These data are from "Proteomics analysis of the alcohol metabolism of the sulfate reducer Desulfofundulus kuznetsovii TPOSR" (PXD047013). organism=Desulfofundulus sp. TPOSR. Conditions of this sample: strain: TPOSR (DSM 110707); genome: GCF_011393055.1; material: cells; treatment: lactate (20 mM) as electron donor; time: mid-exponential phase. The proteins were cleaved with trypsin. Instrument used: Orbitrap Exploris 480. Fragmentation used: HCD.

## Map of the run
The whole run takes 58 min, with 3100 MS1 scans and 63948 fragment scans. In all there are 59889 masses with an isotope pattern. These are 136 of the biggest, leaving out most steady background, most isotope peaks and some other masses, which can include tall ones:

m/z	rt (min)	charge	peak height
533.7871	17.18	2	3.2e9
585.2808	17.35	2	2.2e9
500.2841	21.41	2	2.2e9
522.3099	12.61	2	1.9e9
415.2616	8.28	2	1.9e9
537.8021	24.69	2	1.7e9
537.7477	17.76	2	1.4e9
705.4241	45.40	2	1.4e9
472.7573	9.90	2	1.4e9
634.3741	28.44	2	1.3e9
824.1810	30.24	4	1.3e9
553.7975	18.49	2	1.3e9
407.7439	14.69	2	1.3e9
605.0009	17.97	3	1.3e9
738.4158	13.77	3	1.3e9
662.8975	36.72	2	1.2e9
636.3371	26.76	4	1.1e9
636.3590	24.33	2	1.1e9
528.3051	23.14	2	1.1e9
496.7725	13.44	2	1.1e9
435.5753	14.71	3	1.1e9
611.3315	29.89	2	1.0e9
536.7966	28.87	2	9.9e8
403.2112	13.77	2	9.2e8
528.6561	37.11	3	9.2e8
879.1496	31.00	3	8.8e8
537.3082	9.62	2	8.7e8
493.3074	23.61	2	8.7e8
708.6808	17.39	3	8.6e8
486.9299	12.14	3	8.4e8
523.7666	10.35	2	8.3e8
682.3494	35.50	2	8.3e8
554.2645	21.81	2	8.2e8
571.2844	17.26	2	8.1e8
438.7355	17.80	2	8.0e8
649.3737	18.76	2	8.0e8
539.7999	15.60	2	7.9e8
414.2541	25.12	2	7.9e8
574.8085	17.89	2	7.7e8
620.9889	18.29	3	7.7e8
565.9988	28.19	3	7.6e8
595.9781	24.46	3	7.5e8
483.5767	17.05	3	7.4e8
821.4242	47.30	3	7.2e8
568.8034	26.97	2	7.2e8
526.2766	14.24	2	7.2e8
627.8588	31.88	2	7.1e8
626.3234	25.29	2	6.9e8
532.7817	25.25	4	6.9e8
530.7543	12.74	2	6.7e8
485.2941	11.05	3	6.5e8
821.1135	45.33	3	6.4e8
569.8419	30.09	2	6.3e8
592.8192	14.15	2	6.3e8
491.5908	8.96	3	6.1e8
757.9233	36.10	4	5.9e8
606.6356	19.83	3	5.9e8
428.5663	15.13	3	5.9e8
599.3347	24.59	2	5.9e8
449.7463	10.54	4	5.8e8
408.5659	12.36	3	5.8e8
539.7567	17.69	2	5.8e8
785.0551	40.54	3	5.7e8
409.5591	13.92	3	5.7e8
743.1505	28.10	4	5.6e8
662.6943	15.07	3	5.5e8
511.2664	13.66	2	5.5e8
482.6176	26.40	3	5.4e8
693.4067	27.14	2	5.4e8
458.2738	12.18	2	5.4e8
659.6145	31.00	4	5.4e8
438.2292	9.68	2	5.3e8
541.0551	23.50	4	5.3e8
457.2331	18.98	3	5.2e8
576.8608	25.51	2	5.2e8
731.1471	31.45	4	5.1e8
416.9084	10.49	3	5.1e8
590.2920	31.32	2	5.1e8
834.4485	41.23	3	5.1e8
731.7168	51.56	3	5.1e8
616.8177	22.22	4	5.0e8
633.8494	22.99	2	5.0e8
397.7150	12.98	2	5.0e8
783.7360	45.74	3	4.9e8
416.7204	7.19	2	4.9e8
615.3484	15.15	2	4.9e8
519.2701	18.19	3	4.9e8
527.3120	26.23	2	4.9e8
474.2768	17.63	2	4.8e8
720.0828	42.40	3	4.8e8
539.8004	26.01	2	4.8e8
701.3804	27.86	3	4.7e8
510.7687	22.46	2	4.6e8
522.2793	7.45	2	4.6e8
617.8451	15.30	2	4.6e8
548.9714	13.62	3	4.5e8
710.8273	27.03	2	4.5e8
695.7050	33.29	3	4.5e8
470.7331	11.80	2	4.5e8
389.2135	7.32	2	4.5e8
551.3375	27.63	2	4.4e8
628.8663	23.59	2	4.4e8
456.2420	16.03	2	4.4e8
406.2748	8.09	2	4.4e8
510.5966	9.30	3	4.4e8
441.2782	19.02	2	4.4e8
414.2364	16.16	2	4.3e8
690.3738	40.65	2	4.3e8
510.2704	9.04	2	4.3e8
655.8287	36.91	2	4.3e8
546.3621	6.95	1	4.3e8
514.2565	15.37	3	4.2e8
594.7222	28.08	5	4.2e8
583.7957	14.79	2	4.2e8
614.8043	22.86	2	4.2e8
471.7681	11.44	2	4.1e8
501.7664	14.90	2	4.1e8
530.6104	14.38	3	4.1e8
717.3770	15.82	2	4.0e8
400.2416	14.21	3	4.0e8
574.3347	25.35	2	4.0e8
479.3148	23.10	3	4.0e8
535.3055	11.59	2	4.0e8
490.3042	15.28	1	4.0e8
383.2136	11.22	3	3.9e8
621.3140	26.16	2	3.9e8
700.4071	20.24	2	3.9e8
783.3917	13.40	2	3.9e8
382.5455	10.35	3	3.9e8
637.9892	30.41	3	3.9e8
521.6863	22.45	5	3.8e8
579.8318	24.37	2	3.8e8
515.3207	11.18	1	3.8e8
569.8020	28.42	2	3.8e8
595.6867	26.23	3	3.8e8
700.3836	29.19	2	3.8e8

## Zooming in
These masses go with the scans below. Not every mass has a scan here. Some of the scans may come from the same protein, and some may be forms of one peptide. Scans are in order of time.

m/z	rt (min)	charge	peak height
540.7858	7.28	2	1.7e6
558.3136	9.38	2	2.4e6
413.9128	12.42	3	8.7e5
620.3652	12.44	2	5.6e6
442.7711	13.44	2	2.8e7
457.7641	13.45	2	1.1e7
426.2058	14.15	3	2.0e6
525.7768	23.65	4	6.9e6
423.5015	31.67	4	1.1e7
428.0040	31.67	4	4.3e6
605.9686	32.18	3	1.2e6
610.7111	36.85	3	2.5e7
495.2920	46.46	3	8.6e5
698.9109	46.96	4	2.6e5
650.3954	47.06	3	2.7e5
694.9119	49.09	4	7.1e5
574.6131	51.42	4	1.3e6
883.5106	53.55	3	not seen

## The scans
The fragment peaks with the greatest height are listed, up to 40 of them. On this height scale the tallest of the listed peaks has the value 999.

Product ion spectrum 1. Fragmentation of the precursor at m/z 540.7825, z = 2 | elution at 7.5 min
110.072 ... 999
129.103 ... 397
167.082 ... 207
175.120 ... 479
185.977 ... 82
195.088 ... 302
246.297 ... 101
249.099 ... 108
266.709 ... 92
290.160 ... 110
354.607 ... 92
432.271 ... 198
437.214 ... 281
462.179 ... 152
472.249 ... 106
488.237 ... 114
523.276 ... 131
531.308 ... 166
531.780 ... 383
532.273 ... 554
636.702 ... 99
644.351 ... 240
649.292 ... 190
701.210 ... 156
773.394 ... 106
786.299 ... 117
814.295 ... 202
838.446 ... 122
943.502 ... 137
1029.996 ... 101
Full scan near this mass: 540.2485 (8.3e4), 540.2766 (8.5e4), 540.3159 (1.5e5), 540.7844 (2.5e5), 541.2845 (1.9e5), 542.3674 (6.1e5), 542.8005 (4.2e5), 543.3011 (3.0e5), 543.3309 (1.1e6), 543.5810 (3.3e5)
Peptide: HGLEPDTRR (confidence 99%)
Source protein: Ferrous iron transport protein B (SAMN02745219_02510, A0A1M6J5A2, Desulfofundulus thermosubterraneus)
Matched peaks: H immonium 110.07 | y1 175.12 | b2 195.09 | b3-H2O 290.16 | y3 432.27 | b4 437.21 | y8++ 472.25 | p-H2O++ 531.78 | p-NH3++ 532.27 | y5 644.35 | b6 649.29 | y6 773.39 | y8 943.50

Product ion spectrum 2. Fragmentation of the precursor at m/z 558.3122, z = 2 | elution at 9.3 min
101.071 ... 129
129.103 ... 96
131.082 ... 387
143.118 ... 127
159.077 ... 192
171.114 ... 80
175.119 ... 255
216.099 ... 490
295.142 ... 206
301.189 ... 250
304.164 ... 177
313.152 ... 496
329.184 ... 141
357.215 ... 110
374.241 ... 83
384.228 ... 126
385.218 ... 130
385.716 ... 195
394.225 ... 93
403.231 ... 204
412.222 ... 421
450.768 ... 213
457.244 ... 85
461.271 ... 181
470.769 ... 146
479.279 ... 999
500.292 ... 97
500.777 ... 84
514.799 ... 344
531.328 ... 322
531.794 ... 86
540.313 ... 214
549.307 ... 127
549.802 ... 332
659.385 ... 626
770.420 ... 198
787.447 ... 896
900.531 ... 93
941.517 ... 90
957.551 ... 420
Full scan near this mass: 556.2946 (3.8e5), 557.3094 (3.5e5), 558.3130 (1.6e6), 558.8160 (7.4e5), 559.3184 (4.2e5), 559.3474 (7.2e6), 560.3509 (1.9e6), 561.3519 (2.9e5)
Peptide: SAGLQQKVER (confidence 99%)
Source protein: Transposase (putative) YhgA-like domain-containing protein (SAMN02745219_01536, A0A1M6FSP8, Desulfofundulus thermosubterraneus)
Matched peaks: Q immonium 101.07 | a2 131.08 | GL-CO internal 143.12 | b2 159.08 | GL internal 171.11 | y1 175.12 | b3 216.10 | a4 301.19 | y2 304.16 | b4 329.18 | KVE internal 357.22 | y3-H2O 385.22 | y6-NH3++ 385.72 | y6++ 394.23 | y3 403.23 | y7++ 450.77 | b5 457.24 | y8-NH3++ 470.77 | y8++ 479.28 | y9++ 514.80 | y4 531.33 | p-H2O++ 549.31 | p-NH3++ 549.80 | y5 659.39 | y6-NH3 770.42 | y6 787.45 | y7 900.53 | b9 941.52 | y8 957.55

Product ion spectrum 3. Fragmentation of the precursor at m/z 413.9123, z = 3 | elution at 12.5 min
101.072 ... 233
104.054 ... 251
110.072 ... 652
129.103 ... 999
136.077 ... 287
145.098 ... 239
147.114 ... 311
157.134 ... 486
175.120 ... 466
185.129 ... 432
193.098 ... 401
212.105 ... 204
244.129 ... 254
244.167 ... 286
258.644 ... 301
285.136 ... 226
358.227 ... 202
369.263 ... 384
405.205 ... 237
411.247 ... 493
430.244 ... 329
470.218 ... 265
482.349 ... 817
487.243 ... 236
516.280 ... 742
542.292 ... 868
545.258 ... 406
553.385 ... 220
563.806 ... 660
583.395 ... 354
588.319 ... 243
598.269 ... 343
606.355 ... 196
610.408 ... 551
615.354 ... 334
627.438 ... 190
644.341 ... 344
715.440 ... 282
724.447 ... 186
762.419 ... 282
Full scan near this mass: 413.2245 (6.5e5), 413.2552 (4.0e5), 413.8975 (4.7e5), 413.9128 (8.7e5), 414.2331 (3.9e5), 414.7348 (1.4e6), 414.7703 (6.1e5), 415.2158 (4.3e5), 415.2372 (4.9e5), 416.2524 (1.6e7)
Peptide: RIVLAGNPNTGK (confidence 99%)
Source protein: Ferrous iron transport protein B (SAMN02745219_02510, A0A1M6J5A2, Desulfofundulus thermosubterraneus)
Matched peaks: y1-H2O 129.10 | y1 147.11 | y5++ 258.64 | b3 369.26 | b4 482.35 | y5 516.28 | b5 553.39 | b6 610.41 | b7 724.45

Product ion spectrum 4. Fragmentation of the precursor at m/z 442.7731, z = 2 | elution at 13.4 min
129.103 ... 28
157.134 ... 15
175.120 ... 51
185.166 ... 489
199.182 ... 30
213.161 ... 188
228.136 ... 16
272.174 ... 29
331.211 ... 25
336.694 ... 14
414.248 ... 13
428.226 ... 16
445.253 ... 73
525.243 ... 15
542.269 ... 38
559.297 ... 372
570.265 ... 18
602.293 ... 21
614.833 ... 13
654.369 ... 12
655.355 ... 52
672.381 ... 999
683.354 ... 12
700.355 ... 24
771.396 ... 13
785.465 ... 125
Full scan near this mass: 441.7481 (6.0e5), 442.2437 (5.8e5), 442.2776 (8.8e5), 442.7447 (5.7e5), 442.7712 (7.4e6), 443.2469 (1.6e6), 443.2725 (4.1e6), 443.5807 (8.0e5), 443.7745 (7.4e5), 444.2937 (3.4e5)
Peptide: VIINNGVR (confidence 99%)
Source protein: Transposase (putative) YhgA-like domain-containing protein (SAMN02745219_01536, A0A1M6FSP8, Desulfofundulus thermosubterraneus)
Matched peaks: y1 175.12 | a2 185.17 | b2 213.16 | IN internal 228.14 | y3 331.21 | y6++ 336.69 | y4-NH3 428.23 | y4 445.25 | y5-NH3 542.27 | y5 559.30 | y6-NH3 655.36 | y6 672.38 | y7 785.47

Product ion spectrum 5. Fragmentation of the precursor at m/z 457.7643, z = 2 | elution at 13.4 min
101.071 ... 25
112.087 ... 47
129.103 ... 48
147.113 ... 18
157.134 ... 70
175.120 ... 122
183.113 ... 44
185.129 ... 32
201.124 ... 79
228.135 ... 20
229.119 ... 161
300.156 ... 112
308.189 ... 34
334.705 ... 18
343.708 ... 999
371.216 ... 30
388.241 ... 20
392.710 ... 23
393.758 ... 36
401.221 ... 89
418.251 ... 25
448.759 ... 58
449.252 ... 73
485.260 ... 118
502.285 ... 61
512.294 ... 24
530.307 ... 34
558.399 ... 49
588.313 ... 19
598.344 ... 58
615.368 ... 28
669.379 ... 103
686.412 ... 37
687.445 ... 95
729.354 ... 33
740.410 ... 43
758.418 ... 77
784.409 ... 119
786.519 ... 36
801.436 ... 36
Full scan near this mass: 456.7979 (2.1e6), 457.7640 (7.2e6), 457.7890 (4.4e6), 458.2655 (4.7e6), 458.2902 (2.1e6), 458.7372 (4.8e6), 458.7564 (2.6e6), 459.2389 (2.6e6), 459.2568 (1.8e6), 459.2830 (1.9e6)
Peptide: LDALGRNR (confidence 99%)
Source protein: Single-stranded-DNA-specific exonuclease RecJ (SAMN02745219_03269, A0A1M6LXP3, Desulfofundulus thermosubterraneus)
Matched peaks: R-NH3 immonium 112.09 | AL-CO internal 157.13 | y1 175.12 | AL internal 185.13 | a2 201.12 | b2 229.12 | b3 300.16 | y5++ 308.19 | y6++ 343.71 | y7-NH3++ 392.71 | y7++ 401.22 | p-H2O++ 448.76 | p-NH3++ 449.25 | y4-NH3 485.26 | y4 502.29 | y5-NH3 598.34 | y5 615.37 | y6-NH3 669.38 | y6 686.41 | b7 740.41 | y7-NH3 784.41 | y7 801.44

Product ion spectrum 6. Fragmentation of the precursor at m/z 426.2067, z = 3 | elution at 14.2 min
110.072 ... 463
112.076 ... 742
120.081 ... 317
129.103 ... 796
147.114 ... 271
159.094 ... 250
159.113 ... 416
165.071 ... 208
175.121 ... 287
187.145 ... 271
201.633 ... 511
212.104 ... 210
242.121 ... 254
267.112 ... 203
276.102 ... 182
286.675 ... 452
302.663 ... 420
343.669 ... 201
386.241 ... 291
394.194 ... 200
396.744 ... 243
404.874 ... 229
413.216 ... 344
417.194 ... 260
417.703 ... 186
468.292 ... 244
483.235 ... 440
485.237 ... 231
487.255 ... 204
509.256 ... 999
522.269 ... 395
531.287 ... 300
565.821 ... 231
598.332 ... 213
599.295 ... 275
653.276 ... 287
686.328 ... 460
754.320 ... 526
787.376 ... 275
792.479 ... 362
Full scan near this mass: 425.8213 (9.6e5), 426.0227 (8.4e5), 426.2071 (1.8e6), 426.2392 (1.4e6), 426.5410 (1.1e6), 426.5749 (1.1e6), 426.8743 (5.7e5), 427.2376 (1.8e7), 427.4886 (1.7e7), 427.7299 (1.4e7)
Peptide: M[Oxidation]QITTSWHEK (confidence 99%)
Source protein: Transposase (putative) YhgA-like domain-containing protein (SAMN02745219_01536, A0A1M6FSP8, Desulfofundulus thermosubterraneus)
Matched peaks: H immonium 110.07 | y1-H2O 129.10 | y1 147.11 | W immonium 159.09 | b2-CH4SO 212.10 | b2 276.10 | y5++ 343.67 | y6++ 394.19 | p-CH4SO+++ 404.87 | y3 413.22 | y4 599.30 | y5 686.33 | y6 787.38

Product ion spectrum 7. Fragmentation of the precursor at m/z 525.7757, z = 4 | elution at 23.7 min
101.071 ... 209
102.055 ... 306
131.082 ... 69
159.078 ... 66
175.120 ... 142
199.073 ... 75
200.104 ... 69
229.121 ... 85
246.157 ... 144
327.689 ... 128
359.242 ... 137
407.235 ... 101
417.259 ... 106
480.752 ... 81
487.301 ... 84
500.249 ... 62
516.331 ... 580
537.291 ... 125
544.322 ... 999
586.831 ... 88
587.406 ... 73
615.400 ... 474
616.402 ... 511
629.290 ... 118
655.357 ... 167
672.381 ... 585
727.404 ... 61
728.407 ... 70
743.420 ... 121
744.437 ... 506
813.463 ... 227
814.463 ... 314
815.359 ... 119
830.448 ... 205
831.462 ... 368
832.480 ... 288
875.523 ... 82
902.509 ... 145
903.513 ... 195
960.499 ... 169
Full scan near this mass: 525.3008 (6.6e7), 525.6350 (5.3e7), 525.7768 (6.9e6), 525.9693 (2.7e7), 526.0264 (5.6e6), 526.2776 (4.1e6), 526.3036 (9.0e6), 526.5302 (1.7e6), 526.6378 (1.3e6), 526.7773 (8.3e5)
Peptide: RDVEEADLVLTMTQSHKK (confidence 90%)
Source protein: Protein-tyrosine phosphatase (SAMN02745219_02052, A0A1M6HMX2, Desulfofundulus thermosubterraneus)
Matched peaks: Q immonium 101.07 | E immonium 102.06 | y8++ 480.75 | b4 500.25 | y9++ 537.29 | y10++ 586.83 | b5 629.29 | y13-H2O++ 727.40 | y6 728.41 | b7 815.36 | y8 960.50

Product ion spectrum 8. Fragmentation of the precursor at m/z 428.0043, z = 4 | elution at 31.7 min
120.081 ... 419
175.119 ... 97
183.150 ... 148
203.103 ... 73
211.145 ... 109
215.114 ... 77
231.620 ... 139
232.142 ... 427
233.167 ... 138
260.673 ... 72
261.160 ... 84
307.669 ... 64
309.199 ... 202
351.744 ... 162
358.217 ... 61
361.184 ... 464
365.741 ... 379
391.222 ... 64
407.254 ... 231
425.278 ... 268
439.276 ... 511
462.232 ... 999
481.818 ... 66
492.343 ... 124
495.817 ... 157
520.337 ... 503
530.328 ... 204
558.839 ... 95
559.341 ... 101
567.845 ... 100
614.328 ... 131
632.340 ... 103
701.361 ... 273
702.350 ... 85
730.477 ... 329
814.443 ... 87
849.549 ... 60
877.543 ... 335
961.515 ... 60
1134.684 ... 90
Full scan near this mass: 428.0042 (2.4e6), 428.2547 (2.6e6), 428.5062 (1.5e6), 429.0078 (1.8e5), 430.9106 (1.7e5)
Peptide: IRHLPLFLSGLTEGR (confidence 99%)
Source protein: Iron-sulfur cluster-binding protein (SAMN02745219_00336, A0A1M6B7J8, Desulfofundulus thermosubterraneus)
Matched peaks: F immonium 120.08 | y1 175.12 | LP-CO internal 183.15 | LP internal 211.15 | y2-NH3 215.11 | y4++ 231.62 | y2 232.14 | LF-CO internal 233.17 | b4++ 260.67 | LF internal 261.16 | y6-H2O++ 307.67 | b5++ 309.20 | PLF internal 358.22 | y3 361.18 | b6++ 365.74 | b3 407.25 | b7++ 439.28 | y4 462.23 | a4 492.34 | b8++ 495.82 | b4 520.34 | b9-H2O++ 530.33 | b10-H2O++ 558.84 | b10-H2O++ M+1 559.34 | b10++ 567.85 | y6-H2O 614.33 | y6 632.34 | y7-H2O 701.36 | y7-NH3 702.35 | b6 730.48 | y8-H2O 814.44 | a7 849.55 | b7 877.54 | y9-H2O 961.52 | b10 1134.68

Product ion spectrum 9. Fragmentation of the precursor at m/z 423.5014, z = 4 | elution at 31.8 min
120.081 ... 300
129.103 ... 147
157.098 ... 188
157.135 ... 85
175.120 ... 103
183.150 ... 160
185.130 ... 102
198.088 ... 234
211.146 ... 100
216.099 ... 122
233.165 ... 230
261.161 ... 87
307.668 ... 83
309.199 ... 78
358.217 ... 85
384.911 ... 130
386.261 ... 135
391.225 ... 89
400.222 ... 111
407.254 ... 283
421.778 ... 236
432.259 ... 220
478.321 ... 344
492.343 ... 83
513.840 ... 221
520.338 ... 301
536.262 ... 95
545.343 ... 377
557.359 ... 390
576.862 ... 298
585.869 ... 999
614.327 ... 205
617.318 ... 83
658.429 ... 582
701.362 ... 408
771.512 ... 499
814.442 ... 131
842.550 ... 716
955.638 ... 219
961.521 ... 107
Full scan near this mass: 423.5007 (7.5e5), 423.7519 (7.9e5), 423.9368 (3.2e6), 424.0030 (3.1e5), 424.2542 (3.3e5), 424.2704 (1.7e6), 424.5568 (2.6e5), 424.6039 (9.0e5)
Compared with scan 8, the neutral mass is about 18.01 Da lighter. Shared peaks include that scan's b3, b4, b5++ and y1. Shifted by that mass: that scan's y6 to 614.33.
Peptide: IRHLPLFLSGLT[Dehydrated]EGR (confidence 55%) / IRHLPLFLSGLTE[Dehydrated]GR (confidence 30%)
Source protein: Iron-sulfur cluster-binding protein (SAMN02745219_00336, A0A1M6B7J8, Desulfofundulus thermosubterraneus)
Matched peaks for the first candidate: F immonium 120.08 | y1 175.12 | y6++ 307.67 | b5++ 309.20 | PLF internal 358.22 | b3 407.25 | a4 492.34 | b4 520.34 | y6 614.33 | y7 701.36 | y8 814.44 | y9 961.52

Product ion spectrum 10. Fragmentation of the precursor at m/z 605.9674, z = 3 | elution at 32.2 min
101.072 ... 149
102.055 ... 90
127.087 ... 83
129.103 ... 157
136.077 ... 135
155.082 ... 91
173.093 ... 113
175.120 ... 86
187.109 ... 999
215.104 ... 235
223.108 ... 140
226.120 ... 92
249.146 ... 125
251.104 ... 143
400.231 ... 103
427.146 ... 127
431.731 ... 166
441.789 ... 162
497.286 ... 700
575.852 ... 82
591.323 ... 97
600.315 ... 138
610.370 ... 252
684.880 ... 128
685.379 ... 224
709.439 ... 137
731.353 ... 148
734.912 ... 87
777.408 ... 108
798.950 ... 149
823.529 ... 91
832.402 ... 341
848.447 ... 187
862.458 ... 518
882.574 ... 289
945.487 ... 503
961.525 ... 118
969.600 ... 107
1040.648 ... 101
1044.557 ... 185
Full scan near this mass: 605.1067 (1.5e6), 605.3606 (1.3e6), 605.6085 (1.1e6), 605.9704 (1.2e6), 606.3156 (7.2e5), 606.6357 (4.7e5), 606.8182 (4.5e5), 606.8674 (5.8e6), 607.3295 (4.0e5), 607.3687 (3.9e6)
Peptide: DVEEADLVLTMTQSHK (confidence 90%)
Source protein: Protein-tyrosine phosphatase (SAMN02745219_02052, A0A1M6HMX2, Desulfofundulus thermosubterraneus)
Matched peaks: Q immonium 101.07 | E immonium 102.06 | y1-H2O 129.10 | a2 187.11 | b2 215.10 | y5 600.32 | y6 731.35 | y7 832.40 | y8 945.49 | y9 1044.56

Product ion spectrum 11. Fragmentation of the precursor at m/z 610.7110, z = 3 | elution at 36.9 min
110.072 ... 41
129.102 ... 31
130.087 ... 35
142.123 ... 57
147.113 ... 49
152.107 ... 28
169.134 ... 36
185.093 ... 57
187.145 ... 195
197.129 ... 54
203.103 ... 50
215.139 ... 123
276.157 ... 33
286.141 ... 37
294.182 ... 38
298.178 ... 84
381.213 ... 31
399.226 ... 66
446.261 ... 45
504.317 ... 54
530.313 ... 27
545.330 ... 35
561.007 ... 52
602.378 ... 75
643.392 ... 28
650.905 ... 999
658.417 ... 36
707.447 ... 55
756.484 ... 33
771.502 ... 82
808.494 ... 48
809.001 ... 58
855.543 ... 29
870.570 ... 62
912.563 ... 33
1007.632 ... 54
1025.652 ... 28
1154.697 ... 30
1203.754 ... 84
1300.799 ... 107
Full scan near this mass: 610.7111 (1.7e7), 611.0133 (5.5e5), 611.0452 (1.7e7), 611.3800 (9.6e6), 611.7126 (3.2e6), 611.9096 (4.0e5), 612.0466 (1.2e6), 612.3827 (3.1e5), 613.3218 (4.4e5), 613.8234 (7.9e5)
Peptide: LTTTLPPVHVIIVGLEK (confidence 99%)
Source protein: Iron-sulfur cluster-binding protein (SAMN02745219_00336, A0A1M6B7J8, Desulfofundulus thermosubterraneus)
Matched peaks: H immonium 110.07 | y1-H2O 129.10 | y1-NH3 130.09 | y1 147.11 | TT-H2O internal 185.09 | a2 187.15 | b2-H2O 197.13 | TT internal 203.10 | b2 215.14 | y2 276.16 | PPV internal 294.18 | b3-H2O 298.18 | b4-H2O 399.23 | y4 446.26 | y9++ 504.32 | b5 530.31 | y5 545.33 | y11++ 602.38 | b12++ 643.39 | y12++ 650.91 | y6 658.42 | y13++ 707.45 | y7 771.50 | y15++ 808.49 | y15++ M+1 809.00 | y8 870.57 | y9 1007.63 | b11-H2O 1154.70 | y11 1203.75 | y12 1300.80

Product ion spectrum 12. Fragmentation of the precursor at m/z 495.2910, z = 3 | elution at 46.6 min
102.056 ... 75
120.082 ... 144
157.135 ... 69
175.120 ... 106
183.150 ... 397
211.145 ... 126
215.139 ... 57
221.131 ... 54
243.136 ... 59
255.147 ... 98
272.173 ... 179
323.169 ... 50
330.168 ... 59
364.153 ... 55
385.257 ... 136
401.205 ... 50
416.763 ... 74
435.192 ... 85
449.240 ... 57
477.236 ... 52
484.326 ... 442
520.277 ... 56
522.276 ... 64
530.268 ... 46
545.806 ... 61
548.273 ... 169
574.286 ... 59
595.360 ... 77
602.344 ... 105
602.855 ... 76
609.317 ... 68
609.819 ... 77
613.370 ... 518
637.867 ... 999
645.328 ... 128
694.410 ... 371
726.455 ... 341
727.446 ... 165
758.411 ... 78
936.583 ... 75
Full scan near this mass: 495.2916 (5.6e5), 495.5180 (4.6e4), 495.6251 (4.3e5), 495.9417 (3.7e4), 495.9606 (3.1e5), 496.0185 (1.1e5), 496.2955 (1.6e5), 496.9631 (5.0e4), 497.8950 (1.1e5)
Peptide: FTDIAPILEVLPR (confidence 99%)
Source protein: Iron-sulfur cluster-binding protein (SAMN02745219_00336, A0A1M6B7J8, Desulfofundulus thermosubterraneus)
Matched peaks: E immonium 102.06 | F immonium 120.08 | y1 175.12 | PI-CO internal 183.15 | PI internal 211.15 | LE-CO internal 215.14 | a2 221.13 | LE internal 243.14 | y2-NH3 255.15 | y2 272.17 | TDI internal 330.17 | b3 364.15 | y3 385.26 | TDIA internal 401.21 | a4 449.24 | b4 477.24 | y4 484.33 | a5 520.28 | b5-H2O 530.27 | b5 548.27 | y5-H2O 595.36 | y5 613.37 | b6 645.33 | y6 726.46 | b7 758.41 | y8 936.58

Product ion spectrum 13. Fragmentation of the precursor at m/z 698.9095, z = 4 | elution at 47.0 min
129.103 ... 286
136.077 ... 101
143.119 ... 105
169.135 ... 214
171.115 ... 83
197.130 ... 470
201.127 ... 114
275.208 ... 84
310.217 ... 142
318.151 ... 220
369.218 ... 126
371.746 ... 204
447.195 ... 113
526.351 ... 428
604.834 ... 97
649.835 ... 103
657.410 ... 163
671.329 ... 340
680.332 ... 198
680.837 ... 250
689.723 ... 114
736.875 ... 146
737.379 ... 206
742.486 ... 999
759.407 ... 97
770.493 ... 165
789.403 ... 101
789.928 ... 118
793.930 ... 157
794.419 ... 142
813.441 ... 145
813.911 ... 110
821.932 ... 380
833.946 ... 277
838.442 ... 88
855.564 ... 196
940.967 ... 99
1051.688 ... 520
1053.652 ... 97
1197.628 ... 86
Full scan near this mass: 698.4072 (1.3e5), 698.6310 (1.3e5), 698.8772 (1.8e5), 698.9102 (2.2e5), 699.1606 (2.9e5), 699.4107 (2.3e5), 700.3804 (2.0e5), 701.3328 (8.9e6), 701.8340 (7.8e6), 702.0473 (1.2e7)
Peptide: M[Oxidation]GIEVDVDRLSQLLGVPVIPTVAVKK (confidence 90%)
Source protein: Ferrous iron transport protein B (SAMN02745219_02510, A0A1M6J5A2, Desulfofundulus thermosubterraneus)
Matched peaks: y1-H2O 129.10 | GI-CO internal 143.12 | VP-CO internal 169.14 | GI internal 171.12 | VP internal 197.13 | y2 275.21 | b3 318.15 | y7++ 371.75 | b4 447.20 | y10++ 526.35 | b12-H2O++ 671.33 | b12++ 680.33 | b12++ M+1 680.84 | b13++ 736.88 | b13++ M+1 737.38 | y7 742.49 | b15++ 821.93 | y8 855.56 | y10 1051.69

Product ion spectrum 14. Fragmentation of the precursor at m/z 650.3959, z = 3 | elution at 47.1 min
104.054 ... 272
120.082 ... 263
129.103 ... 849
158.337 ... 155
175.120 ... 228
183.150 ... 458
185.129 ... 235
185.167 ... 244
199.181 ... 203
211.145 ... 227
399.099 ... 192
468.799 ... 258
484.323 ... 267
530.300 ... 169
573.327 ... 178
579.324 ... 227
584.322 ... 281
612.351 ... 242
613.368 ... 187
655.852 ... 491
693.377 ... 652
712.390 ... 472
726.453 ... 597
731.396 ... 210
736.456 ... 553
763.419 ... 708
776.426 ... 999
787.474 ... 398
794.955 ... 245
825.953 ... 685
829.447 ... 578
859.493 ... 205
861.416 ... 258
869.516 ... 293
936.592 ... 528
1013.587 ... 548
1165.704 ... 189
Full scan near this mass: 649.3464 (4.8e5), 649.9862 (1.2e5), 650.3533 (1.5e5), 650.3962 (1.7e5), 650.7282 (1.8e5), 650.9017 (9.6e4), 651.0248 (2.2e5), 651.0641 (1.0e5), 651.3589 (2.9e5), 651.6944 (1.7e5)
Relative to scan 12, this peptide measures about 465.31 Da heavier. Recurring here: scan 12's y1, y4, y5, y6 and y8. Shifted by that mass: that scan's b5 to 1013.59 (b9 here).
Peptide: LVPRFTDIAPILEVLPR (confidence 90%)
Source protein: Iron-sulfur cluster-binding protein (SAMN02745219_00336, A0A1M6B7J8, Desulfofundulus thermosubterraneus)
Matched peaks: F immonium 120.08 | y1 175.12 | a2 185.17 | y8++ 468.80 | y4 484.32 | y5 613.37 | y6 726.45 | y8 936.59 | b9 1013.59

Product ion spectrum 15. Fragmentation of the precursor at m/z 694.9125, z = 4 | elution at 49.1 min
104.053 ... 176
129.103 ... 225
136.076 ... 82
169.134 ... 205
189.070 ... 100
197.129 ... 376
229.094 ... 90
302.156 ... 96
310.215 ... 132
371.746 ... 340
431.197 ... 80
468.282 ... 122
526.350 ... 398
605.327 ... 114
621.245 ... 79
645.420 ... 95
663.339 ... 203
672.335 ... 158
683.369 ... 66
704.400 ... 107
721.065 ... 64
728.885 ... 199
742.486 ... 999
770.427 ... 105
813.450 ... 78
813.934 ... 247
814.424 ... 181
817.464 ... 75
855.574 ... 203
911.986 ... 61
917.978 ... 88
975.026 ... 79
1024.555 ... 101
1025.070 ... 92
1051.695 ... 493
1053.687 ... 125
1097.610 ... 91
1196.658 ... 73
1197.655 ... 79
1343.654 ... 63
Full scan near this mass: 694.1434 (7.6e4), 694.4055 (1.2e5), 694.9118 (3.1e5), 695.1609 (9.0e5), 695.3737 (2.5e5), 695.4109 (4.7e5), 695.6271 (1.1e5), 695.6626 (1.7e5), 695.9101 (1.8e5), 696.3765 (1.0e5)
Relative to scan 13, the neutral mass is about 15.99 Da lighter. Recurring here: that scan's y7, y7++, y8, y10 and y10++. Shifted by that mass, divided by the ion's charge: that scan's b3 to 302.16, b4 to 431.20, b12++ to 672.34, b13++ to 728.89, b15++ to 813.93.
Peptide: MGIEVDVDRLSQLLGVPVIPTVAVKK (confidence 90%)
Source protein: Ferrous iron transport protein B (SAMN02745219_02510, A0A1M6J5A2, Desulfofundulus thermosubterraneus)
Matched peaks: M immonium 104.05 | y1-H2O 129.10 | VP-CO internal 169.13 | b2 189.07 | VP internal 197.13 | b3 302.16 | PVI internal 310.22 | y7++ 371.75 | b4 431.20 | PTVAV internal 468.28 | y10++ 526.35 | b12-H2O++ 663.34 | b12++ 672.34 | b13++ 728.89 | y7 742.49 | b15++ 813.93 | y8 855.57 | b17++ 911.99 | y10 1051.70 | b12 1343.65

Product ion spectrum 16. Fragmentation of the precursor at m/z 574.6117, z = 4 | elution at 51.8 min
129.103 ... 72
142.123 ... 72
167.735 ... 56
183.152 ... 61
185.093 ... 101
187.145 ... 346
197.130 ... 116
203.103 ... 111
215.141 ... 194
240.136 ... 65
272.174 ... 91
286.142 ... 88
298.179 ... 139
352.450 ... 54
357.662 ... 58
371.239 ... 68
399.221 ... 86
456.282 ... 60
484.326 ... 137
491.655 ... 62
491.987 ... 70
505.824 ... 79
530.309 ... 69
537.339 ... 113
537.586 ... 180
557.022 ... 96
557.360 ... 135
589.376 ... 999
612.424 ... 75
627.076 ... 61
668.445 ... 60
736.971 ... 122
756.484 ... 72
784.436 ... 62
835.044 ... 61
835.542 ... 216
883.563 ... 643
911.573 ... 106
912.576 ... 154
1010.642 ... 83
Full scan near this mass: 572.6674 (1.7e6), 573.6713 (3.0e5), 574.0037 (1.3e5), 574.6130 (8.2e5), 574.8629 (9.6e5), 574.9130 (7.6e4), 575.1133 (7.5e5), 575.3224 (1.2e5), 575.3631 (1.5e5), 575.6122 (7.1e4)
Compared with scan 11, this peptide measures about 465.31 Da heavier. The peaks in common include that scan's b2. Moved by the same mass, divided by the ion's charge: that scan's y1 to 612.42 (y5 here), y4 to 911.57 (y8 here), y5 to 1010.64 (y9 here), y9++ to 736.97 (y13++ here), y11++ to 835.04 (y15++ here).
Peptide: LTTTLPPVHVIIVGLEKLVPR (confidence 99%)
Source protein: Iron-sulfur cluster-binding protein (SAMN02745219_00336, A0A1M6B7J8, Desulfofundulus thermosubterraneus)
Matched peaks: TT-H2O internal 185.09 | a2 187.15 | b2-H2O 197.13 | TT internal 203.10 | b2 215.14 | y2 272.17 | b3-H2O 298.18 | y3 371.24 | b4-H2O 399.22 | y8++ 456.28 | y4 484.33 | y13+++ 491.66 | y13+++ M+1 491.99 | y9++ 505.82 | b10++ 530.31 | y15+++ 557.02 | y15+++ M+1 557.36 | y16+++ 589.38 | y5 612.42 | y17+++ 627.08 | y12++ 668.45 | y13++ 736.97 | y15++ 835.04 | y16++ 883.56 | y8 911.57 | y9 1010.64

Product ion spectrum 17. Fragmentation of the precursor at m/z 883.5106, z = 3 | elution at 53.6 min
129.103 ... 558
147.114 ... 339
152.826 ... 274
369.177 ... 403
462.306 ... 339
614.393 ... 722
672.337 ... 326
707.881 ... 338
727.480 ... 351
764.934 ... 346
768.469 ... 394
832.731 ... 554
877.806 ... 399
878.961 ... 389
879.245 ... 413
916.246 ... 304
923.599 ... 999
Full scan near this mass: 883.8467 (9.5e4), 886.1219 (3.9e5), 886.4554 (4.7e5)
Against scan 15, this peptide measures about 128.11 Da lighter. The peaks in common include scan 15's b12++. Moved by the same mass, divided by the ion's charge: scan 15's y8 to 727.48 (y7 here), y10 to 923.60 (y9 here), y10++ to 462.31 (y9++ here).
Peptide: MGIEVDVDRLSQLLGVPVIPTVAVK (confidence 60%)
Source protein: Ferrous iron transport protein B (SAMN02745219_02510, A0A1M6J5A2, Desulfofundulus thermosubterraneus), if the peptide is right
Matched peaks: y1-H2O 129.10 | y1 147.11 | y9++ 462.31 | y6 614.39 | b12++ 672.34 | y7 727.48 | y9 923.60

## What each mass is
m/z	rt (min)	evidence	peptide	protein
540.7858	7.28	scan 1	HGLEPDTRR	Ferrous iron transport protein B (A0A1M6J5A2)
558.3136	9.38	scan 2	SAGLQQKVER	Transposase (putative) YhgA-like domain-containing protein (A0A1M6FSP8)
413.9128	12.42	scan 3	RIVLAGNPNTGK	Ferrous iron transport protein B (A0A1M6J5A2)
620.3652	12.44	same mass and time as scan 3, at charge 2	RIVLAGNPNTGK	Ferrous iron transport protein B (A0A1M6J5A2)
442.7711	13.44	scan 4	VIINNGVR	Transposase (putative) YhgA-like domain-containing protein (A0A1M6FSP8)
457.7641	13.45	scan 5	LDALGRNR	Single-stranded-DNA-specific exonuclease RecJ (A0A1M6LXP3)
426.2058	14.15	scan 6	M[Oxidation]QITTSWHEK	Transposase (putative) YhgA-like domain-containing protein (A0A1M6FSP8)
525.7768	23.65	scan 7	RDVEEADLVLTMTQSHKK	Protein-tyrosine phosphatase (A0A1M6HMX2)
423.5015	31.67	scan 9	IRHLPLFLSGLT[Dehydrated]EGR (site uncertain)	Iron-sulfur cluster-binding protein (A0A1M6B7J8)
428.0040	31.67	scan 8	IRHLPLFLSGLTEGR	Iron-sulfur cluster-binding protein (A0A1M6B7J8)
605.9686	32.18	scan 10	DVEEADLVLTMTQSHK	Protein-tyrosine phosphatase (A0A1M6HMX2)
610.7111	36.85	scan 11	LTTTLPPVHVIIVGLEK	Iron-sulfur cluster-binding protein (A0A1M6B7J8)
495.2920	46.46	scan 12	FTDIAPILEVLPR	Iron-sulfur cluster-binding protein (A0A1M6B7J8)
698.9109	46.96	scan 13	M[Oxidation]GIEVDVDRLSQLLGVPVIPTVAVKK	Ferrous iron transport protein B (A0A1M6J5A2)
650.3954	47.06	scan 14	LVPRFTDIAPILEVLPR	Iron-sulfur cluster-binding protein (A0A1M6B7J8)
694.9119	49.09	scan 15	MGIEVDVDRLSQLLGVPVIPTVAVKK	Ferrous iron transport protein B (A0A1M6J5A2)
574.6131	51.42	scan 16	LTTTLPPVHVIIVGLEKLVPR	Iron-sulfur cluster-binding protein (A0A1M6B7J8)
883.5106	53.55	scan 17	MGIEVDVDRLSQLLGVPVIPTVAVK (uncertain)	Ferrous iron transport protein B (A0A1M6J5A2), if the peptide is right

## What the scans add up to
- Scans 1, 3, 13 and 15: 3 peptides of Ferrous iron transport protein B (SAMN02745219_02510, A0A1M6J5A2, Desulfofundulus thermosubterraneus). These scans cover residues 19-30, 132-157 and 210-218 of its 658 residues. Scan 17 may belong here too.
- Scans 2, 4 and 6: 3 peptides of Transposase (putative) YhgA-like domain-containing protein (SAMN02745219_01536, A0A1M6FSP8, Desulfofundulus thermosubterraneus). These scans cover residues 232-241, 275-284 and 309-316 of its 318 residues.
- Scans 7 and 10: 2 peptides of Protein-tyrosine phosphatase (SAMN02745219_02052, A0A1M6HMX2, Desulfofundulus thermosubterraneus). These scans cover residues 77-94 of its 190 residues.
- Scans 8, 9, 11, 12, 14 and 16: 5 peptides of Iron-sulfur cluster-binding protein (SAMN02745219_00336, A0A1M6B7J8, Desulfofundulus thermosubterraneus). These scans cover residues 222-255 and 432-446 of its 718 residues.